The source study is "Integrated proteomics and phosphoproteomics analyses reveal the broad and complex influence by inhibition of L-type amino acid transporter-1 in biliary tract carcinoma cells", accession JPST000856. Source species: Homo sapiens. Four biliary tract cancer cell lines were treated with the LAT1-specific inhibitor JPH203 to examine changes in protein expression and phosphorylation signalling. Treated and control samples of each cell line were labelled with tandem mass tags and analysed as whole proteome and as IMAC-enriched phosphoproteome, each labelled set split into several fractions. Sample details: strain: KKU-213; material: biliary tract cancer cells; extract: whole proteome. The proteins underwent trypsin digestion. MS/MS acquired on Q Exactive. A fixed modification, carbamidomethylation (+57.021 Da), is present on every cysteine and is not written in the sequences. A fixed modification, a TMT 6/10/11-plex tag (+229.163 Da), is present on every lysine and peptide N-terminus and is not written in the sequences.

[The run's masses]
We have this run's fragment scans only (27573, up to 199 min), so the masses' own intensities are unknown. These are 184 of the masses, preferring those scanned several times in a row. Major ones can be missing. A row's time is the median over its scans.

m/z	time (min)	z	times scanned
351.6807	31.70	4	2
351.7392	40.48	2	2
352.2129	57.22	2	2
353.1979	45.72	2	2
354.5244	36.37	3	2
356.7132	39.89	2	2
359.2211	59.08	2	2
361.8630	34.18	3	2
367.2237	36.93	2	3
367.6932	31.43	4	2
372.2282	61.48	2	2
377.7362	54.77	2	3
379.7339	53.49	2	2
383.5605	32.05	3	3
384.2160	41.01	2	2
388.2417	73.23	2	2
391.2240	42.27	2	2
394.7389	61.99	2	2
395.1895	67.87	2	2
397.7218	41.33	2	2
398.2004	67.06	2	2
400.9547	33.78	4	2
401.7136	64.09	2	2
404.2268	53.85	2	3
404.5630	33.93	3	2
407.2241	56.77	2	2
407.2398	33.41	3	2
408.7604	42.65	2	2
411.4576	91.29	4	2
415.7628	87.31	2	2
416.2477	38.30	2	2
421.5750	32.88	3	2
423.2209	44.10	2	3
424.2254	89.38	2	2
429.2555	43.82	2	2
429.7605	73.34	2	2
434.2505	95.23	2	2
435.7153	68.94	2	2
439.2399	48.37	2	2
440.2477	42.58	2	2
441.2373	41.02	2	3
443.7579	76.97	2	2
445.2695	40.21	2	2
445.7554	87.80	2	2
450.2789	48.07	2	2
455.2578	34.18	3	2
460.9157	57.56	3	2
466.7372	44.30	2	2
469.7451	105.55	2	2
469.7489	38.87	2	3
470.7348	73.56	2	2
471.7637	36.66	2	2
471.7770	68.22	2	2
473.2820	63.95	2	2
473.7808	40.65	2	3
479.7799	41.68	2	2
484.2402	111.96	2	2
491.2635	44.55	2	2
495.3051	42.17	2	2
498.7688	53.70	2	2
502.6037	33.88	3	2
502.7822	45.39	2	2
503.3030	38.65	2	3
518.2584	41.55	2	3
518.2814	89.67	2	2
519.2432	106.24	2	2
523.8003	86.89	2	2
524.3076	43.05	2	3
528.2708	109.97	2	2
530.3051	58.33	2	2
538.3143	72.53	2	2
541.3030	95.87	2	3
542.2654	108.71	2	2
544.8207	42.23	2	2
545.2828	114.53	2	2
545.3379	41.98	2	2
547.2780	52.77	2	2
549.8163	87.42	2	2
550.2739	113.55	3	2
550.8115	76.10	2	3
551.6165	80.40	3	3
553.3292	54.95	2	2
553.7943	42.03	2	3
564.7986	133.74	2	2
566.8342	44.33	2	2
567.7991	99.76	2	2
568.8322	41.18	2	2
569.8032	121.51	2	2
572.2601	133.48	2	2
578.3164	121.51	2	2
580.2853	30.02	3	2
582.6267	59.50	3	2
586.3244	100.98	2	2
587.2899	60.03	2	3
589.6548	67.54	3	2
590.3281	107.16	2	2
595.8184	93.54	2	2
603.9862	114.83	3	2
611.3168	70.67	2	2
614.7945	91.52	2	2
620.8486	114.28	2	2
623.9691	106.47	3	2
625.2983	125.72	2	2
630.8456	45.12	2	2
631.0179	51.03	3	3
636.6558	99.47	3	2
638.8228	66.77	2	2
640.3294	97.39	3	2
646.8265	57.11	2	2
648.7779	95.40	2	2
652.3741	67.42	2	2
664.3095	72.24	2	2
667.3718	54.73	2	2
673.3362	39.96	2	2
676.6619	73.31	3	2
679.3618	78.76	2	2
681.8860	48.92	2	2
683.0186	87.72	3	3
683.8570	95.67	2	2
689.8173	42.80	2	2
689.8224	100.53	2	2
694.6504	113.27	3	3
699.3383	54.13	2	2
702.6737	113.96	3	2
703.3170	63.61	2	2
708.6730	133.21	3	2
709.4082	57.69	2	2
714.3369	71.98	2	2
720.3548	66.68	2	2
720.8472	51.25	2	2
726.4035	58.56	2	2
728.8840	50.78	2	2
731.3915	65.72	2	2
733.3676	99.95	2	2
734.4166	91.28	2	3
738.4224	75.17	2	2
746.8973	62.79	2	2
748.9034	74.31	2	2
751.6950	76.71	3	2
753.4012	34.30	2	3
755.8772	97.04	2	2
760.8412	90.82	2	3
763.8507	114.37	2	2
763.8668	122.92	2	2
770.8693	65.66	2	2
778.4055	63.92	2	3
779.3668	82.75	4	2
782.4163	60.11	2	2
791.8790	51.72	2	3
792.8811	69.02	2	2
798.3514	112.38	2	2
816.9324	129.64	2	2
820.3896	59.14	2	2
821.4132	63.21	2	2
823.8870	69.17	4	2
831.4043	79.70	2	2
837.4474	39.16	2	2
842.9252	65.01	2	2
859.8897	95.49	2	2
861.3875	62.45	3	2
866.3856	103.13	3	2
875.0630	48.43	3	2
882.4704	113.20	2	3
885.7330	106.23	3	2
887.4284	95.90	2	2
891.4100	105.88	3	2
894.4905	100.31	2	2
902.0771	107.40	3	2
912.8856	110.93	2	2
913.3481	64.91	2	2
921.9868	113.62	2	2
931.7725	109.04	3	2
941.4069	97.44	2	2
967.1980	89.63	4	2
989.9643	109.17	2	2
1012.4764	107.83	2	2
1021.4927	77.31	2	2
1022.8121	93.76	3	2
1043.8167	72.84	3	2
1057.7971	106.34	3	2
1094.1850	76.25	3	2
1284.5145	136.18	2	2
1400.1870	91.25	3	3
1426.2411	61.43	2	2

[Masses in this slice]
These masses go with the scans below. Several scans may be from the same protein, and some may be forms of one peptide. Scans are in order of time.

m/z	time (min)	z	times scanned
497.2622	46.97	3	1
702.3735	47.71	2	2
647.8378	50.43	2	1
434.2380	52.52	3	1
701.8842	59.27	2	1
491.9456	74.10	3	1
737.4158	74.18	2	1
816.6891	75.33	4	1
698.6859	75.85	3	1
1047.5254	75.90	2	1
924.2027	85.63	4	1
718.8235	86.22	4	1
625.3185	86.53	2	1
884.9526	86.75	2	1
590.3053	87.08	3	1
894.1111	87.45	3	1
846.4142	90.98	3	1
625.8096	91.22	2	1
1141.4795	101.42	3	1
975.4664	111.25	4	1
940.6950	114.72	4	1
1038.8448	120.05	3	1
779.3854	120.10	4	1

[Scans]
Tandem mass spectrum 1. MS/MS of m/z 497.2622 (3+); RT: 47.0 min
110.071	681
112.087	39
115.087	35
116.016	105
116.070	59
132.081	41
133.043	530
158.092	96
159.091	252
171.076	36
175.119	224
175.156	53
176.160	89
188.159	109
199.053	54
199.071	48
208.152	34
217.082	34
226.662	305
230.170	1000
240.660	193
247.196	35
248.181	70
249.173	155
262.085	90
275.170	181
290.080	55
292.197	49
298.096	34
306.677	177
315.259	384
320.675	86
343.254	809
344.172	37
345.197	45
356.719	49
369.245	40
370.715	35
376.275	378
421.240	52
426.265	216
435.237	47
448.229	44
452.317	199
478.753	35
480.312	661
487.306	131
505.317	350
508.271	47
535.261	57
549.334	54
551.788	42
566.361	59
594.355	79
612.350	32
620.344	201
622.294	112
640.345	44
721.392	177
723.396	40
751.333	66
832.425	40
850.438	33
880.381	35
Match: IHCETDEK, very high, 99%
Peaks accounted for:
230.170: tag ion
343.254: b1
110.071: immonium H
480.312: b2
133.043: immonium C(cam)
315.259: a1
376.275: y1
505.317: y2
620.344: y3
452.317: a2
240.660: b2++
721.392: y4
487.306: y2-H2O
262.085: internal-CE-CO
320.675: b3++
290.080: internal-CE
199.071: internal-TD-H2O
640.345: b3
832.425: y5-H2O
298.096: internal-HC
217.082: internal-TD
850.438: y5
612.350: a3

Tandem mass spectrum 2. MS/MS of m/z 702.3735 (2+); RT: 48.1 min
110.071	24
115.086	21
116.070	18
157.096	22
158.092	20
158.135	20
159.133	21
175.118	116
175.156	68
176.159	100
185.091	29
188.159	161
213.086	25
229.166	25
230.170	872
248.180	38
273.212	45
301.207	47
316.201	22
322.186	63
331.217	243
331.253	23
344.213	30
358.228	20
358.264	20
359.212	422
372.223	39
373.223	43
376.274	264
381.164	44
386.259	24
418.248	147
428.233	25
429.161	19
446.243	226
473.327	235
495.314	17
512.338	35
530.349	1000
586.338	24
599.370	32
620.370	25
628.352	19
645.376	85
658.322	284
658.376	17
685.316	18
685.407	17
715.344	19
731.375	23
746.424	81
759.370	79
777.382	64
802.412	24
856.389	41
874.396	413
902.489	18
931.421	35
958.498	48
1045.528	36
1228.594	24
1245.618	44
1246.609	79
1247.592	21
Match: ESPDTN(deam)GPK, very high, 99%
Peaks accounted for:
530.349: y3
230.170: tag ion
359.212: b1
874.396: b6
658.322: b4
376.274: y1
331.217: a1
473.327: y2
446.243: b2
418.248: a2
645.376: y4
746.424: y5
759.370: b5
958.498: y7
856.389: b6-H2O
1045.528: y8
512.338: y3-H2O
931.421: b7
185.091: internal-SP
213.086: internal-PD
428.233: b2-H2O
731.375: a5
157.096: internal-SP-CO
358.264: y1-H2O
628.352: y4-NH3
429.161: internal-PDTN(deam)

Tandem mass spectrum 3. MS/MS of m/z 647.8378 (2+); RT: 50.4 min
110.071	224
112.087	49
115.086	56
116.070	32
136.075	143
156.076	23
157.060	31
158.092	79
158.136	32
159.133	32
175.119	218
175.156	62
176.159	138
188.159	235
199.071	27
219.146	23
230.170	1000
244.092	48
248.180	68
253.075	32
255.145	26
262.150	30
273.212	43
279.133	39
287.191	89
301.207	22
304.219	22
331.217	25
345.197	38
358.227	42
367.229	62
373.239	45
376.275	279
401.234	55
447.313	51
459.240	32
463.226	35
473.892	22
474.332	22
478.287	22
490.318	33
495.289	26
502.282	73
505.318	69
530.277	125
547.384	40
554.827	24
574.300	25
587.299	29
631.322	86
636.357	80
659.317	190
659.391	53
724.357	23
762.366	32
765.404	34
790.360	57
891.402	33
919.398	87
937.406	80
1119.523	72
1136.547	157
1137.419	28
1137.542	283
Match: GNEEMEK, very high, 99%
Peaks accounted for:
230.170: tag ion
376.275: y1
659.317: b4
530.277: b3
287.191: b1
919.398: b6
631.322: a4
636.357: y3
502.282: a3
505.318: y2
790.360: b5
401.234: b2
373.239: a2
765.404: y4
891.402: a6
762.366: a5

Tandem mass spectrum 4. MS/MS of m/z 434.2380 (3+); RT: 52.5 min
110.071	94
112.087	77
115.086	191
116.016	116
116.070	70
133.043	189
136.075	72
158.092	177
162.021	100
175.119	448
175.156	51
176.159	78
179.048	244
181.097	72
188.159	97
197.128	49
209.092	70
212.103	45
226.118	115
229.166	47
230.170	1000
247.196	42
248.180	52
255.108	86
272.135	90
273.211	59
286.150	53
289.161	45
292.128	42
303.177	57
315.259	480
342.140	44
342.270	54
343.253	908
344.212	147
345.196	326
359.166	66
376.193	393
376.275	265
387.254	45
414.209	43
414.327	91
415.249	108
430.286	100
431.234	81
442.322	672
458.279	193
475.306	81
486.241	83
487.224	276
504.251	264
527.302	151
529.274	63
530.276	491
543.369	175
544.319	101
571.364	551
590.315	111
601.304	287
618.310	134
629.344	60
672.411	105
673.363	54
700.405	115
Match: IVEEPQSNR, very high, 99%
Peaks accounted for:
230.170: tag ion
343.253: b1
442.322: b2
571.364: b3
315.259: a1
175.119: y1
376.193: y3
601.304: y5
487.224: y4-NH3
504.251: y4
158.092: y1-NH3
543.369: a3
700.405: b4
226.118: internal-PQ
672.411: a4
414.327: a2
272.135: y2-NH3
486.241: y4-H2O
112.087: immonium R-NH3
359.166: y3-NH3
289.161: y2
Further peaks fit a co-eluting peptide: NADVELQQR/3 at m/z 434.57, with y2 303.177, b2 415.249, y3 431.234, b3 530.276, y4 544.319, b4 629.344, y5 673.363

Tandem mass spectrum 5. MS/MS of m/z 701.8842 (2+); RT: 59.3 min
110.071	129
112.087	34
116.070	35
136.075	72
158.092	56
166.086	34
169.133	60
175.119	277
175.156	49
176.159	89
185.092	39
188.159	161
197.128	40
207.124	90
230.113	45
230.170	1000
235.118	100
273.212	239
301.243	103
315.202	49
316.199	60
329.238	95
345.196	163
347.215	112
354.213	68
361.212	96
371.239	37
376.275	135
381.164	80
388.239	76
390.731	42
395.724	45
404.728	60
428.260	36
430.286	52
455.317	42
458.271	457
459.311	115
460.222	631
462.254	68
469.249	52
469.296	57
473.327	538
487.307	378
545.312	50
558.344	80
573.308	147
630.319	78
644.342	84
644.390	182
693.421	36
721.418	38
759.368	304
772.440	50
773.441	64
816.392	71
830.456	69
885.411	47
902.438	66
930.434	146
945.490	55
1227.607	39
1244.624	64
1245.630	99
Match: unassigned

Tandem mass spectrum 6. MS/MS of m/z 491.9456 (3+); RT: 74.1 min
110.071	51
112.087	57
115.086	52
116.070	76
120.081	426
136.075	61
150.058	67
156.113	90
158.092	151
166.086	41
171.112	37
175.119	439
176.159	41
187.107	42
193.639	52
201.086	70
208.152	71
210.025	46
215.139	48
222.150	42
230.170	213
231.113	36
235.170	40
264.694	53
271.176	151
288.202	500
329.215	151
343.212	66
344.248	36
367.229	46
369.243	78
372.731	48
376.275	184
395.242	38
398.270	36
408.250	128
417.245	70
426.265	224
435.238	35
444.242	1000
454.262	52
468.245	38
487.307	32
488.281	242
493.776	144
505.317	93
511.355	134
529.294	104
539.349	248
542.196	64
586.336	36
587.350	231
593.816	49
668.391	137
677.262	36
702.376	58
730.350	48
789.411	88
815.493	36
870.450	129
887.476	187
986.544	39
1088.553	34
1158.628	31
Match: RGLESDVAELR, very high, 99%
Peaks accounted for:
444.242: b6++
288.202: y2
175.119: y1
539.349: b3-NH3
488.281: y4
587.350: y5
426.265: b2-NH3
230.170: tag ion
887.476: b6
271.176: y2-NH3
158.092: y1-NH3
493.776: b7++
668.391: b4-NH3
870.450: b6-NH3
529.294: b8++
789.411: y7
201.086: internal-AE
417.245: y3
343.212: b4++
702.376: y6
112.087: immonium R-NH3
193.639: b1++
593.816: b9++
222.150: b2++
986.544: b7
171.112: internal-GL
435.238: b6-H2O++
1088.553: y10

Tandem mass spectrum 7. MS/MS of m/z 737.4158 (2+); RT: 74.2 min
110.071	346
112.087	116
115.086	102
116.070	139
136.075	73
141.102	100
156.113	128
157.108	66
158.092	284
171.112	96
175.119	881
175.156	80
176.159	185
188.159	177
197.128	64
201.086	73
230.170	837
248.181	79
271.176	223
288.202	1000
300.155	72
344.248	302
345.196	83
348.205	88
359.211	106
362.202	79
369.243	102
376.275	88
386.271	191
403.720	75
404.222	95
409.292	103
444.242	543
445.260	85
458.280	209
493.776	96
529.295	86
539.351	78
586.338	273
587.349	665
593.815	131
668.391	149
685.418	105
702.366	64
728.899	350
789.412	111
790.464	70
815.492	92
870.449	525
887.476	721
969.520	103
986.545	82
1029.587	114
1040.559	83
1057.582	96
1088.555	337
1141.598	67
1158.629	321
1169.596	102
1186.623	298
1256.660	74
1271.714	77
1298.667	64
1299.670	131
Same neutral mass as scan 6, at another charge and at about the same time. Shared peaks include that scan's b7++, b8++, b9++, y1, y2, y5, y7 and y10.
Match: RGLESDVAELR, very high, 99%
Peaks accounted for:
288.202: y2
175.119: y1
230.170: tag ion
887.476: b6
587.349: y5
444.242: b6++
870.449: b6-NH3
728.899: precursor-NH3++
1088.555: y10
1158.629: a9
1186.623: b9
158.092: y1-NH3
271.176: y2-NH3
386.271: b1
668.391: b4-NH3
593.815: b9++
112.087: immonium R-NH3
1029.587: a8
789.412: y7
685.418: b4
969.520: b7-NH3
1169.596: b9-NH3
171.112: internal-GL
493.776: b7++
1057.582: b8
529.295: b8++
1040.559: b8-NH3
986.545: b7
539.351: b3-NH3
201.086: internal-AE
300.155: internal-GLE
157.108: y1-H2O

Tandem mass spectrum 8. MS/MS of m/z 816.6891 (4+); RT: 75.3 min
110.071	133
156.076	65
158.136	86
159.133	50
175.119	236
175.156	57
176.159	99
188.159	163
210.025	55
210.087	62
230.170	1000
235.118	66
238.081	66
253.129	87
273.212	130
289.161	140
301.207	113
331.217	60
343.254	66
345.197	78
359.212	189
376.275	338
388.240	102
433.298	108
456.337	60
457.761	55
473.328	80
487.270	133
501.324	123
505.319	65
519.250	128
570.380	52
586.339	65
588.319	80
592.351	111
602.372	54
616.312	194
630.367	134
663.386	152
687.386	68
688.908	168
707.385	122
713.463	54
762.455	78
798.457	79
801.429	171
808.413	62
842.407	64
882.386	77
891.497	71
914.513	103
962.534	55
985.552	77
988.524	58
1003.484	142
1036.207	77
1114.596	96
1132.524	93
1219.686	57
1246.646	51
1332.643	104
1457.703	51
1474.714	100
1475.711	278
Match: EQEPEKVDTEEDGKAEVASEK, very high, 99%
Peaks accounted for:
230.170: tag ion
376.275: y1
616.312: b3
359.212: b1
688.908: y9++
663.386: y4
487.270: b2
707.385: b8++
592.351: y3
588.319: a3
798.457: internal-PEKVD
762.455: y5
891.497: y6
505.319: y2
842.407: b5
331.217: a1
962.534: y7

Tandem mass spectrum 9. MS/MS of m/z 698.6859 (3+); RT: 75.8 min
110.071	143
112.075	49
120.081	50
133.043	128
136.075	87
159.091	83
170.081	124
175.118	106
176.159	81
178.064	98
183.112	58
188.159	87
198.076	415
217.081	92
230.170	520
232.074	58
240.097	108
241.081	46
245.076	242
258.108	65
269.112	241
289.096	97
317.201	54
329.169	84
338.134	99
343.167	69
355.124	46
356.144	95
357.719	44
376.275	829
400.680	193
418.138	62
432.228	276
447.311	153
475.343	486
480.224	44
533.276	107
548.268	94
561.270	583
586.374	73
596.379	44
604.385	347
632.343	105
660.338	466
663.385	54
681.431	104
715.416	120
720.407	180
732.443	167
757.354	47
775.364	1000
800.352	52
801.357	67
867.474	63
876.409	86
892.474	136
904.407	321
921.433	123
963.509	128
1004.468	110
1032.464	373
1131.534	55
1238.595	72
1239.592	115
Match: SDEVDEQVACQEVK, very high, 99%
Peaks accounted for:
775.364: b5
376.275: y1
561.270: b3
230.170: tag ion
475.343: y2
660.338: b4
1032.464: b7
604.385: y3
904.407: b6
432.228: b2
245.076: internal-DE
732.443: y4
892.474: y5
963.509: y6
133.043: immonium C(cam)
715.416: y4-NH3
1004.468: a7
240.097: internal-EQ-H2O
533.276: a3
632.343: a4
289.096: internal-CQ
217.081: internal-DE-CO
876.409: a6
586.374: y3-H2O
258.108: internal-EQ
418.138: internal-CQE
232.074: internal-AC
1131.534: b8
317.201: b1
757.354: b5-H2O
357.719: y4-H2O++

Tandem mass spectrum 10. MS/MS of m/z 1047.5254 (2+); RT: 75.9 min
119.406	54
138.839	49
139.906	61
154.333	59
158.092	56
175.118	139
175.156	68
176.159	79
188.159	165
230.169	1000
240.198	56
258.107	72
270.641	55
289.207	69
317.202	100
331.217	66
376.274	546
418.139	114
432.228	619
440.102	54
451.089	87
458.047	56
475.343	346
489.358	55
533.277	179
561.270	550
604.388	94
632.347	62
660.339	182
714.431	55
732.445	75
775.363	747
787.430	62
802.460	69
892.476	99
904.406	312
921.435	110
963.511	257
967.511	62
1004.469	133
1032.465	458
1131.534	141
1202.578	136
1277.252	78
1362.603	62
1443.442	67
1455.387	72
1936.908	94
Same neutral mass as scan 9, at another charge and at about the same time. The peaks in common include that scan's b7, b8, y1, y2, y3, y4, y5 and y6.
Match: SDEVDEQVACQEVK, very high, 99%
Peaks accounted for:
230.169: tag ion
775.363: b5
432.228: b2
561.270: b3
376.274: y1
1032.465: b7
475.343: y2
904.406: b6
963.511: y6
660.339: b4
533.277: a3
1131.534: b8
1202.578: b9
1004.469: a7
418.139: internal-CQE
317.202: b1
892.476: y5
604.388: y3
732.445: y4
258.107: internal-EQ
289.207: a1
1362.603: b10
632.347: a4
714.431: y4-H2O

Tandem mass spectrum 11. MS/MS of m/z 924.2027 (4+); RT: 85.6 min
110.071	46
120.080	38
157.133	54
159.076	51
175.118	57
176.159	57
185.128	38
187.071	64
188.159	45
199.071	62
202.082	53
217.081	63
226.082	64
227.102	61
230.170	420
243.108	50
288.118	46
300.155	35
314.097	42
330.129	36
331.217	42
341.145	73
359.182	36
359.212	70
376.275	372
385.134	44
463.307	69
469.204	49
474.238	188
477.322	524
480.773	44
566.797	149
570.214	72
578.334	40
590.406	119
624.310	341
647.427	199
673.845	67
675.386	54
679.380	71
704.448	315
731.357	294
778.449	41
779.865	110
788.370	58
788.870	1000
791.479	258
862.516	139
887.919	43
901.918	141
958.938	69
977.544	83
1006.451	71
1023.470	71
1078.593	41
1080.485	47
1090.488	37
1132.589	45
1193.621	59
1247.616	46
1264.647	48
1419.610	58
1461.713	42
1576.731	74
Match: EDEKGDDVDDPENQNSALADTDASGGLTK, very high, 99%
Peaks accounted for:
788.870: b10++
477.322: y2
230.170: tag ion
376.275: y1
624.310: b7++
704.448: y5
731.357: b9++
791.479: y6
647.427: y4
474.238: b2
566.797: b6++
901.918: b12++
862.516: y7
590.406: y3
779.865: b10-H2O++
977.544: y8
1576.731: b10
341.145: internal-PEN
359.212: b1
958.938: b13++
673.845: b8++
187.071: internal-AD
217.081: internal-DT
199.071: internal-DT-H2O
227.102: internal-PE
1193.621: y10
157.133: internal-AL-CO
202.082: internal-NS
159.076: internal-SA
243.108: internal-NQ
469.204: internal-PENQ
1264.647: y11
1247.616: b7
288.118: internal-ADT
1132.589: b6
480.773: b4++
331.217: a1
1461.713: b9
1078.593: y9
185.128: internal-AL
330.129: internal-DDV
300.155: internal-LAD

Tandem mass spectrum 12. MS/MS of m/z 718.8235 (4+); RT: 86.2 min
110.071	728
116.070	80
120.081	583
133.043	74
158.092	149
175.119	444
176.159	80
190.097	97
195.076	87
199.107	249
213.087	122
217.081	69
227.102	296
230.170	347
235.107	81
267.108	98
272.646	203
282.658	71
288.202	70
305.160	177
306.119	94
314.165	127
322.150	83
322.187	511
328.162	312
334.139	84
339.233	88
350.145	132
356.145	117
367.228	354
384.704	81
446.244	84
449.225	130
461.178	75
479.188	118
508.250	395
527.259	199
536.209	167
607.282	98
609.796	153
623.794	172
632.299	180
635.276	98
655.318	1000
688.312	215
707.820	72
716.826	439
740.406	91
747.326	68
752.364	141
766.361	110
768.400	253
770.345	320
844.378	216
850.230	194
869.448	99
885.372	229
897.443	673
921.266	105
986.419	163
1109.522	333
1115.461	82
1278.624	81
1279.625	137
Match: HCQLEPDHEGVPEETDDFGEFR, very high, 98%
Peaks accounted for:
655.318: b3
110.071: immonium H
897.443: b5
120.081: immonium F
322.187: y2
175.119: y1
716.826: b10++
508.250: y4
367.228: b1
230.170: tag ion
1109.522: b7
770.345: y6
328.162: b3++
227.102: internal-EP
768.400: b4
199.107: internal-EP-CO
885.372: y7
688.312: b9++
527.259: b2
305.160: y2-NH3
623.794: b8++
536.209: internal-PDHEG
986.419: y8
158.092: y1-NH3
350.145: internal-PDH
449.225: b5++
213.087: internal-PD
479.188: internal-EPDH
356.145: internal-PEE
766.361: b11++
869.448: a5
267.108: internal-HE
635.276: internal-PDHEGV
740.406: a4
339.233: a1
334.139: internal-FGE
1115.461: y9
384.704: b4++
133.043: immonium C(cam)
707.820: b10-H2O++
217.081: internal-TD

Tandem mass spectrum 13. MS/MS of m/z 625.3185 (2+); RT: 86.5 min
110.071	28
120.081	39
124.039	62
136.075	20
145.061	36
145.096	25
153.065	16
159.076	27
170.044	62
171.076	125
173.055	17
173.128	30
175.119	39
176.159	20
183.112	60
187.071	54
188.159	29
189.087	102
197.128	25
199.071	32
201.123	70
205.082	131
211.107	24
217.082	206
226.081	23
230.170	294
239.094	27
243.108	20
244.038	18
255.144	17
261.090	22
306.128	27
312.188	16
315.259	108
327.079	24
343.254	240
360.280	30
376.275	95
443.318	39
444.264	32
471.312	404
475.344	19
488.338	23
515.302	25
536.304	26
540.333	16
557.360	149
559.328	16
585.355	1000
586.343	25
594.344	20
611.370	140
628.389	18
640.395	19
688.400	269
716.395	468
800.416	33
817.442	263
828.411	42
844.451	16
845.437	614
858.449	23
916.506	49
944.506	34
Match: LQNMEVTDA, very high, 99%
Peaks accounted for:
585.355: b3
845.437: b5
716.395: b4
471.312: b2
230.170: tag ion
688.400: a4
817.442: a5
343.254: b1
217.082: internal-TD
557.360: a3
205.082: y2
315.259: a1
189.087: internal-TD-CO
201.123: internal-VT
183.112: internal-VT-H2O
187.071: y2-H2O
916.506: a6
828.411: b5-NH3
443.318: a2
944.506: b6
199.071: internal-TD-H2O
173.128: internal-VT-CO
306.128: y3
261.090: internal-ME
243.108: internal-QN

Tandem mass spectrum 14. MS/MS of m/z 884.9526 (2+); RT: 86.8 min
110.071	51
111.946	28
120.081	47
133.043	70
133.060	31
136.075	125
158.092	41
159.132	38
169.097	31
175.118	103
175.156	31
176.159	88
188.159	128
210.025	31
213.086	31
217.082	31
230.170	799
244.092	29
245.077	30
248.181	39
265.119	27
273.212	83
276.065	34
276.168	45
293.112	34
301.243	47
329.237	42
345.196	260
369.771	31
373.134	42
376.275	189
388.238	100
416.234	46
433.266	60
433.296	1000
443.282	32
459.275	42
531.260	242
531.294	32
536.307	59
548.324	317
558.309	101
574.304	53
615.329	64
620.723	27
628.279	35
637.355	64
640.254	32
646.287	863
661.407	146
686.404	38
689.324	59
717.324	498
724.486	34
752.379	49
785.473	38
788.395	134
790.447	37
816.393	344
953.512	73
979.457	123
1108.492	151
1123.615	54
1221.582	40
Match: DADDAVYELDGK, very high, 99%
Peaks accounted for:
433.296: y2
646.287: b4
230.170: tag ion
717.324: b5
816.393: b6
548.324: y3
345.196: b1
531.260: b3
376.275: y1
1108.492: b8
661.407: y4
788.395: a6
136.075: immonium Y
979.457: b7
388.238: a2
953.512: y6
689.324: a5
1123.615: y8
416.234: b2
373.134: internal-ADDA
1221.582: b9
790.447: y5
628.279: b4-H2O
293.112: internal-YE
531.294: y3-NH3
265.119: internal-YE-CO

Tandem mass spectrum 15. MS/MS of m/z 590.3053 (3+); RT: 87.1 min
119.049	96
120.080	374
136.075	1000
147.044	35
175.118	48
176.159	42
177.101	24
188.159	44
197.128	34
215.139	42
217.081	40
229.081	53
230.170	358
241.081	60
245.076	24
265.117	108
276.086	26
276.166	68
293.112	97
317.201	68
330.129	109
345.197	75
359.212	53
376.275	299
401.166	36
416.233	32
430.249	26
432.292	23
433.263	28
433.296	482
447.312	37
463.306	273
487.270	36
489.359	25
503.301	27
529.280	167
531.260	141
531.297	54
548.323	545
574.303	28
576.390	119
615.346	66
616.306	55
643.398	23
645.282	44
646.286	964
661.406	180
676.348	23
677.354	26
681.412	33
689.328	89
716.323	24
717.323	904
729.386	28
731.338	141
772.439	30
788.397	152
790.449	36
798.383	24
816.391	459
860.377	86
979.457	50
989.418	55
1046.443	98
The same neutral mass as scan 14, in a different charge state and at about the same time. The peaks in common include scan 14's b5, b6, b7, y1, y2, y3, y4 and y5.
Match: DADDAVYELDGK, very high, 99%
Peaks accounted for:
136.075: immonium Y
646.286: b4
717.323: b5
548.323: y3
433.296: y2
816.391: b6
230.170: tag ion
376.275: y1
661.406: y4
788.397: a6
531.260: b3
265.117: internal-YE-CO
293.112: internal-YE
689.328: a5
345.197: b1
317.201: a1
531.297: y3-NH3
979.457: b7
790.449: y5
401.166: internal-DDAV
416.233: b2
772.439: y5-H2O
798.383: b6-H2O
643.398: y4-H2O

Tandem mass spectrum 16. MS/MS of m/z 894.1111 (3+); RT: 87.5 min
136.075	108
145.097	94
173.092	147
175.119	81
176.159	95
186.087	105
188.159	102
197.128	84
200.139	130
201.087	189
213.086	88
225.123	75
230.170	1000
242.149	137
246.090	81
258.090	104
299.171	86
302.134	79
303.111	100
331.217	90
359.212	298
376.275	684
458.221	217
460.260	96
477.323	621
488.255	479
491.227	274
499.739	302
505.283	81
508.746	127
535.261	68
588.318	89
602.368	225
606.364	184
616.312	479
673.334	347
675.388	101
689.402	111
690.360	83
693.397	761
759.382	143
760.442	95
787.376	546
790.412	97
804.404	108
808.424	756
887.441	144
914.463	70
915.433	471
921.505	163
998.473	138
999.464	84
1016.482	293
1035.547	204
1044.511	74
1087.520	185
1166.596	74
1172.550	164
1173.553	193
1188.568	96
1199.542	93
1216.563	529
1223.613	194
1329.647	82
Match: EEQGNQTAELQGMNIDSETK, very high, 99%
Peaks accounted for:
230.170: tag ion
693.397: y4
808.424: y5
376.275: y1
477.323: y2
787.376: b5
1216.563: b9
616.312: b3
488.255: b2
915.433: b6
673.334: b4
359.212: b1
1016.482: b7
1035.547: y7
1223.613: y9
201.087: internal-AE
1087.520: b8
606.364: y3
921.505: y6
173.092: internal-TA
887.441: a6
759.382: a5
998.473: b7-H2O
242.149: internal-LQ
186.087: internal-QG
675.388: y4-H2O
303.111: internal-GMN
790.412: y5-H2O
1188.568: a9
460.260: a2
145.097: internal-TA-CO
1199.542: b9-NH3
331.217: a1
588.318: a3
299.171: internal-LQG
999.464: b7-NH3
1329.647: b10
246.090: internal-MN
302.134: internal-TAE
1166.596: y8

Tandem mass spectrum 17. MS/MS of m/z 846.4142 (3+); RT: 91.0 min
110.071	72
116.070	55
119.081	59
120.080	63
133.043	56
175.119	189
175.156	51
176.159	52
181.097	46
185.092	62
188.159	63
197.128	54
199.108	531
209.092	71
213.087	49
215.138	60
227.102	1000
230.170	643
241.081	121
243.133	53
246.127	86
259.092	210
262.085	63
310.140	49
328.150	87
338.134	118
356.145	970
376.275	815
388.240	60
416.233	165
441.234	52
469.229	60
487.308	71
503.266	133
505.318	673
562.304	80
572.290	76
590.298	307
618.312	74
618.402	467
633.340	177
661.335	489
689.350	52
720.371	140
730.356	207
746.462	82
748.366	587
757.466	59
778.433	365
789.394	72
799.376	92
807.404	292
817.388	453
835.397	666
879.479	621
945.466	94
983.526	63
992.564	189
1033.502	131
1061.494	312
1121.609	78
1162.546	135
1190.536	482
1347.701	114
Match: GESSASSPEEPEEITCLEK, very high, 99%
Peaks accounted for:
227.102: internal-PE
356.145: internal-PEE
376.275: y1
505.318: y2
835.397: b7
230.170: tag ion
879.479: y5
748.366: b6
199.108: internal-PE-CO
661.335: b5
1190.536: b10
618.402: y3
817.388: b7-H2O
778.433: y4
1061.494: b9
590.298: b4
807.404: a7
259.092: internal-EE
730.356: b6-H2O
992.564: y6
633.340: a5
416.233: b2
720.371: a6
1162.546: a10
503.266: b3
1033.502: a9
241.081: internal-EE-H2O
338.134: internal-PEE-H2O
1347.701: y9
562.304: a4
1121.609: y7
572.290: b4-H2O
209.092: internal-PE-H2O
487.308: y2-H2O
262.085: internal-TC
185.092: internal-SP
469.229: internal-PEEI
388.240: a2
215.138: internal-IT
133.043: immonium C(cam)
197.128: internal-IT-H2O
243.133: internal-EI

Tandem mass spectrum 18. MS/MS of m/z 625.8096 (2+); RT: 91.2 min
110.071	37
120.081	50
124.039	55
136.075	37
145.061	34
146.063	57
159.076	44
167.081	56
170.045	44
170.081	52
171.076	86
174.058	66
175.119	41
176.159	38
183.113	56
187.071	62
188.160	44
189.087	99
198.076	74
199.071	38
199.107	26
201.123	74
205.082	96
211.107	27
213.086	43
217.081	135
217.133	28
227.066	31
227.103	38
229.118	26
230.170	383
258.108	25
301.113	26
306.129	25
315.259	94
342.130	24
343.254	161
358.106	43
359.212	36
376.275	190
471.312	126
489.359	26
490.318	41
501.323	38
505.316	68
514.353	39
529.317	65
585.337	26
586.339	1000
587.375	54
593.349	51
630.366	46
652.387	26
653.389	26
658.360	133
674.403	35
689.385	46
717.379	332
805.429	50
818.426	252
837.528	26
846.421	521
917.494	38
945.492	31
Compared with scan 13, this peptide measures about 0.98 Da heavier. Recurring here: that scan's b1, b2, y2 and y3. Shifted by that mass: scan 13's b3 to 586.339, b4 to 717.379, b5 to 846.421, b6 to 945.492.
Match: LQN(deam)MEVTDA, very high, 99%
Peaks accounted for:
586.339: b3
846.421: b5
230.170: tag ion
717.379: b4
818.426: a5
343.254: b1
217.081: internal-TD
471.312: b2
189.087: internal-TD-CO
205.082: y2
315.259: a1
201.123: internal-VT
187.071: y2-H2O
183.113: internal-VT-H2O
689.385: a4
917.494: a6
199.071: internal-TD-H2O
945.492: b6
211.107: internal-EV-H2O
229.118: internal-EV
306.129: y3

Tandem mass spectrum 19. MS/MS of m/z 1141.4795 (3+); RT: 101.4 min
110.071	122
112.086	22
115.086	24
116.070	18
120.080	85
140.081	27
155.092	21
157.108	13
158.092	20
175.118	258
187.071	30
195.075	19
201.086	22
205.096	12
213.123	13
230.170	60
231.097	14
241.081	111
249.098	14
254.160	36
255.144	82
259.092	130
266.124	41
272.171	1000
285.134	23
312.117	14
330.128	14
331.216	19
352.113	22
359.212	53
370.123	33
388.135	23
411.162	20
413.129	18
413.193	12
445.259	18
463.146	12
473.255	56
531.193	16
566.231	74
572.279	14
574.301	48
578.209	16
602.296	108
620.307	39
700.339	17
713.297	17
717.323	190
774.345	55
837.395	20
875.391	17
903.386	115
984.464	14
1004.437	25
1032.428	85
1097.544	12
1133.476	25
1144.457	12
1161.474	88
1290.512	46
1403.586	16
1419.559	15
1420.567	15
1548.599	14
Match: ENEN(deam)GEEEEEEAEFGEEDLFHQQGDPR, very high, 99%
Peaks accounted for:
272.171: y2
175.118: y1
717.323: b4
259.092: internal-EE
110.071: immonium H
903.386: b6
241.081: internal-EE-H2O
602.296: b3
1161.474: b8
1032.428: b7
120.080: immonium F
255.144: y2-NH3
230.170: tag ion
473.255: b2
774.345: b5
359.212: b1
574.301: a3
1290.512: b9
266.124: internal-HQ
254.160: y2-H2O
370.123: internal-EEE-H2O
187.071: internal-GE
1004.437: a7
1133.476: a8
285.134: internal-FH
388.135: internal-EEE
112.086: immonium R-NH3
201.086: internal-EA
158.092: y1-NH3
837.395: y7
331.216: a1
445.259: a2
700.339: y6
875.391: a6
1420.567: b10 M+1
1419.559: b10
231.097: internal-EE-CO
984.464: y8
1548.599: b11
330.128: internal-EEA
572.279: y5
312.117: internal-EEA-H2O
157.108: y1-H2O
205.096: internal-FG
413.193: internal-FHQ
1097.544: y9

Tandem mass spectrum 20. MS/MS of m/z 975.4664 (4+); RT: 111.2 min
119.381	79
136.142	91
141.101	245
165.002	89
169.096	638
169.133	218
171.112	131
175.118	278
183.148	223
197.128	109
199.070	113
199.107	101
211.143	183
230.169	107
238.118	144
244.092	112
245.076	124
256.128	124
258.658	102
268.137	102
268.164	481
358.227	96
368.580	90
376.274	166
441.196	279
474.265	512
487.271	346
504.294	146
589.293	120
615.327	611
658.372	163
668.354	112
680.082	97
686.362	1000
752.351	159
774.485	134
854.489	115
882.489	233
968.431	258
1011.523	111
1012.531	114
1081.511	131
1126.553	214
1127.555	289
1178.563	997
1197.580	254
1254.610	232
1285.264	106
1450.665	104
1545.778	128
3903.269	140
Match: QEQAPVEDAGPTGANEDDSDVPAVVPLSEYDAVER, very high, 99%
Peaks accounted for:
686.362: b4
1178.563: y10
169.096: internal-AP
615.327: b3
474.265: y4
268.164: internal-APV
487.271: b2
1127.555: b8 M+1
441.196: y7++
175.118: y1
968.431: y8
1197.580: b9
141.101: internal-AP-CO
882.489: b6
1254.610: b10
183.148: internal-PL-CO
169.133: internal-PV-CO
1126.553: b8
211.143: internal-PL
658.372: a4
752.351: y6
238.118: internal-GPT-H2O
1081.511: y9
171.112: internal-AV
245.076: internal-ED
256.128: internal-GPT
589.293: y5
854.489: a6
1012.531: b7 M+1
668.354: b4-H2O
244.092: internal-NE
1011.523: b7
197.128: internal-PV
230.169: tag ion
199.107: internal-PT
358.227: b1

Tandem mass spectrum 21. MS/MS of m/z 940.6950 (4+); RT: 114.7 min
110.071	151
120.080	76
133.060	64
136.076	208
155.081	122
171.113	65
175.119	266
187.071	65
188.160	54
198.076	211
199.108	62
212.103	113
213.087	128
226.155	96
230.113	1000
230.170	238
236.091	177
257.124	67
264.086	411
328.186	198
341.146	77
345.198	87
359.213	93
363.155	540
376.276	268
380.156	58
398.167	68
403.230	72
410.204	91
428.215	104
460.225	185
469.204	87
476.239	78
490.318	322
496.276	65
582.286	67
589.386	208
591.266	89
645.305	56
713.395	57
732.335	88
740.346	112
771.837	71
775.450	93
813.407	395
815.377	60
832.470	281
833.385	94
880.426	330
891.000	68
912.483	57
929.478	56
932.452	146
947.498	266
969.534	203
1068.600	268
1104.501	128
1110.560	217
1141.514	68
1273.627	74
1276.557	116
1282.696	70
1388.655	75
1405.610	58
Match: DDQGSTVGN(deam)GDQHPLGLDEDLLGPGVAEGEGAPTPN as its M+1 isotope, high, 90%
Peaks accounted for:
230.113: y2
230.170: tag ion
460.225: b2
110.071: immonium H
932.452: b7
213.087: y2-NH3
1104.501: b9
1276.557: b11
212.103: y2-H2O
428.215: y4
833.385: b6
410.204: y4-H2O
732.335: b5
345.198: b1
496.276: internal-PLGLD
133.060: y1
815.377: b6-H2O
645.305: b4

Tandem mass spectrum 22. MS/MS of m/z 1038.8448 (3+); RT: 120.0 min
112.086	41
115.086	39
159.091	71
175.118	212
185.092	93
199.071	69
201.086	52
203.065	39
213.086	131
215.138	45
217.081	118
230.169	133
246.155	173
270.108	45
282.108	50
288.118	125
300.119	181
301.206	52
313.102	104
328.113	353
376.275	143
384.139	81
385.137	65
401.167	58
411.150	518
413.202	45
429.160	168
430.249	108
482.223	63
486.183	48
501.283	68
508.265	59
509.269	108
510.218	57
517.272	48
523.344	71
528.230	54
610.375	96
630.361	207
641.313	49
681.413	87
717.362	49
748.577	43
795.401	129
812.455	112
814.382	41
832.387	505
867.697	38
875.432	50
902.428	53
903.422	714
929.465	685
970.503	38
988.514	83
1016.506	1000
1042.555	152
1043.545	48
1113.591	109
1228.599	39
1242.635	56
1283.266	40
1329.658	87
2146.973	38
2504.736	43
Match: AEAESDALPDDTVIESEALPSDIAAEAR, very high, 99%
Peaks accounted for:
1016.506: b8
903.422: b7
929.465: y9
832.387: b6
328.113: internal-PDD
175.118: y1
630.361: y6
300.119: internal-PSD
246.155: y2
429.160: internal-PDDT
1042.555: y10
230.169: tag ion
213.086: internal-PD
288.118: internal-AES
217.081: internal-ES
1113.591: y11
430.249: b2
185.092: internal-PS
1329.658: y13
988.514: a8
199.071: internal-ES-H2O
501.283: b3
1242.635: y12
528.230: internal-PDDTV
201.086: internal-EA
301.206: b1
875.432: a7
282.108: internal-PSD-H2O
641.313: internal-PDDTVI
717.362: b5
517.272: y5
413.202: internal-LPSD
270.108: internal-AES-H2O
112.086: immonium R-NH3
814.382: b6-H2O
1228.599: b10
203.065: internal-SD

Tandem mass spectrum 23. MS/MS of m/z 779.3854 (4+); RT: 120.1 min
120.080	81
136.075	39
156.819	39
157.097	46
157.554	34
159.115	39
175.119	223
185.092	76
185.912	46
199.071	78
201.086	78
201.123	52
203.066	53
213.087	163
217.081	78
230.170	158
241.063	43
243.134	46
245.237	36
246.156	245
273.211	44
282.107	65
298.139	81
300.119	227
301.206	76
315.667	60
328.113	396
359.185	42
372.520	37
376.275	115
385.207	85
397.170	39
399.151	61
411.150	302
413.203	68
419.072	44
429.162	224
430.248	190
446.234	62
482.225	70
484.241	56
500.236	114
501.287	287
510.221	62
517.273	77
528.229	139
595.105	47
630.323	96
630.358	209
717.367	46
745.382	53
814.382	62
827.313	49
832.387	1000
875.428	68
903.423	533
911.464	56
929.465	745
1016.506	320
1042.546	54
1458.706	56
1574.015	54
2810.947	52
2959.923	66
The same neutral mass as scan 22, in a different charge state and at about the same time. Shared peaks include that scan's b7, b8, y1, y2, y5, y6, y9 and y10.
Match: AEAESDALPDDTVIESEALPSDIAAEAR, very high, 99%
Peaks accounted for:
832.387: b6
929.465: y9
903.423: b7
328.113: internal-PDD
1016.506: b8
501.287: b3
246.156: y2
300.119: internal-PSD
429.162: internal-PDDT
175.119: y1
630.358: y6
430.248: b2
213.087: internal-PD
230.170: tag ion
528.229: internal-PDDTV
630.323: b4
385.207: internal-IAAE
201.086: internal-EA
217.081: internal-ES
199.071: internal-ES-H2O
517.273: y5
301.206: b1
185.092: internal-PS
875.428: a7
413.203: internal-LPSD
282.107: internal-PSD-H2O
446.234: y4
814.382: b6-H2O
1458.706: y14
484.241: internal-PSDIA
911.464: y9-H2O
1042.546: y10
203.066: internal-SD
745.382: y7
201.123: internal-TV
717.367: b5
243.134: internal-IE
157.097: internal-PS-CO
273.211: a1

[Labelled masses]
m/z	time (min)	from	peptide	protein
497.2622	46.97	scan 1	IHCETDEK	DDX24
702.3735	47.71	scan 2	ESPDTN(deam)GPK	AKAP12
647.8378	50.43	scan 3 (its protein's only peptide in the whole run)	GNEEMEK	ATG14 (rests on one peptide)
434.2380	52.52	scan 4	IVEEPQSNR	OXSR1
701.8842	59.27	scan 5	not assigned	-
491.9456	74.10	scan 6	RGLESDVAELR	LMNB2
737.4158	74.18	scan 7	RGLESDVAELR	LMNB2
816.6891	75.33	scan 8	EQEPEKVDTEEDGKAEVASEK	AKAP12
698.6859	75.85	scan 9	SDEVDEQVACQEVK	AKAP12
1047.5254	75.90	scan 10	SDEVDEQVACQEVK	AKAP12
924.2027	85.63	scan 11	EDEKGDDVDDPENQNSALADTDASGGLTK	AKAP12
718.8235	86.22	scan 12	HCQLEPDHEGVPEETDDFGEFR	TNPO3
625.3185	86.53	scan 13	LQNMEVTDA	SARS1
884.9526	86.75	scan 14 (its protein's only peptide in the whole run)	DADDAVYELDGK	SRSF5 (rests on one peptide)
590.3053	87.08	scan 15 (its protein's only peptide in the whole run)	DADDAVYELDGK	SRSF5 (rests on one peptide)
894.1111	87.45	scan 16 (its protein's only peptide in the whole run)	EEQGNQTAELQGMNIDSETK	PANX1 (rests on one peptide)
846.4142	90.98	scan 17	GESSASSPEEPEEITCLEK	AKAP12
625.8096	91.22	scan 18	LQN(deam)MEVTDA	SARS1
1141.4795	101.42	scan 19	ENEN(deam)GEEEEEEAEFGEEDLFHQQGDPR	LMNB2
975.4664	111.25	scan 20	QEQAPVEDAGPTGANEDDSDVPAVVPLSEYDAVER	AKAP12
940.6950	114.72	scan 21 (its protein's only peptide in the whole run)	DDQGSTVGN(deam)GDQHPLGLDEDLLGPGVAEGEGAPTPN as its M+1 isotope	PTDSS2 (rests on one peptide)
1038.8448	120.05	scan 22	AEAESDALPDDTVIESEALPSDIAAEAR	DDX24
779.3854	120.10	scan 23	AEAESDALPDDTVIESEALPSDIAAEAR	DDX24

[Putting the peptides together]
- Scans 1, 22 and 23: 2 peptides of ATP-dependent RNA helicase DDX24 (DDX24, Q9GZR7). These scans cover residues 291-318 and 568-575 of its 859 residues.
- Scans 2, 8, 9, 10, 11, 17 and 20: 6 peptides of A-kinase anchor protein 12 (AKAP12, Q02952). These scans cover residues 329-349, 563-581, 823-857, 1512-1525 and 1697-1734 of its 1782 residues.
- Scans 6, 7 and 19: 2 peptides of Lamin-B2 (LMNB2, Q03252). These scans cover residues 171-181 and 585-611 of its 620 residues.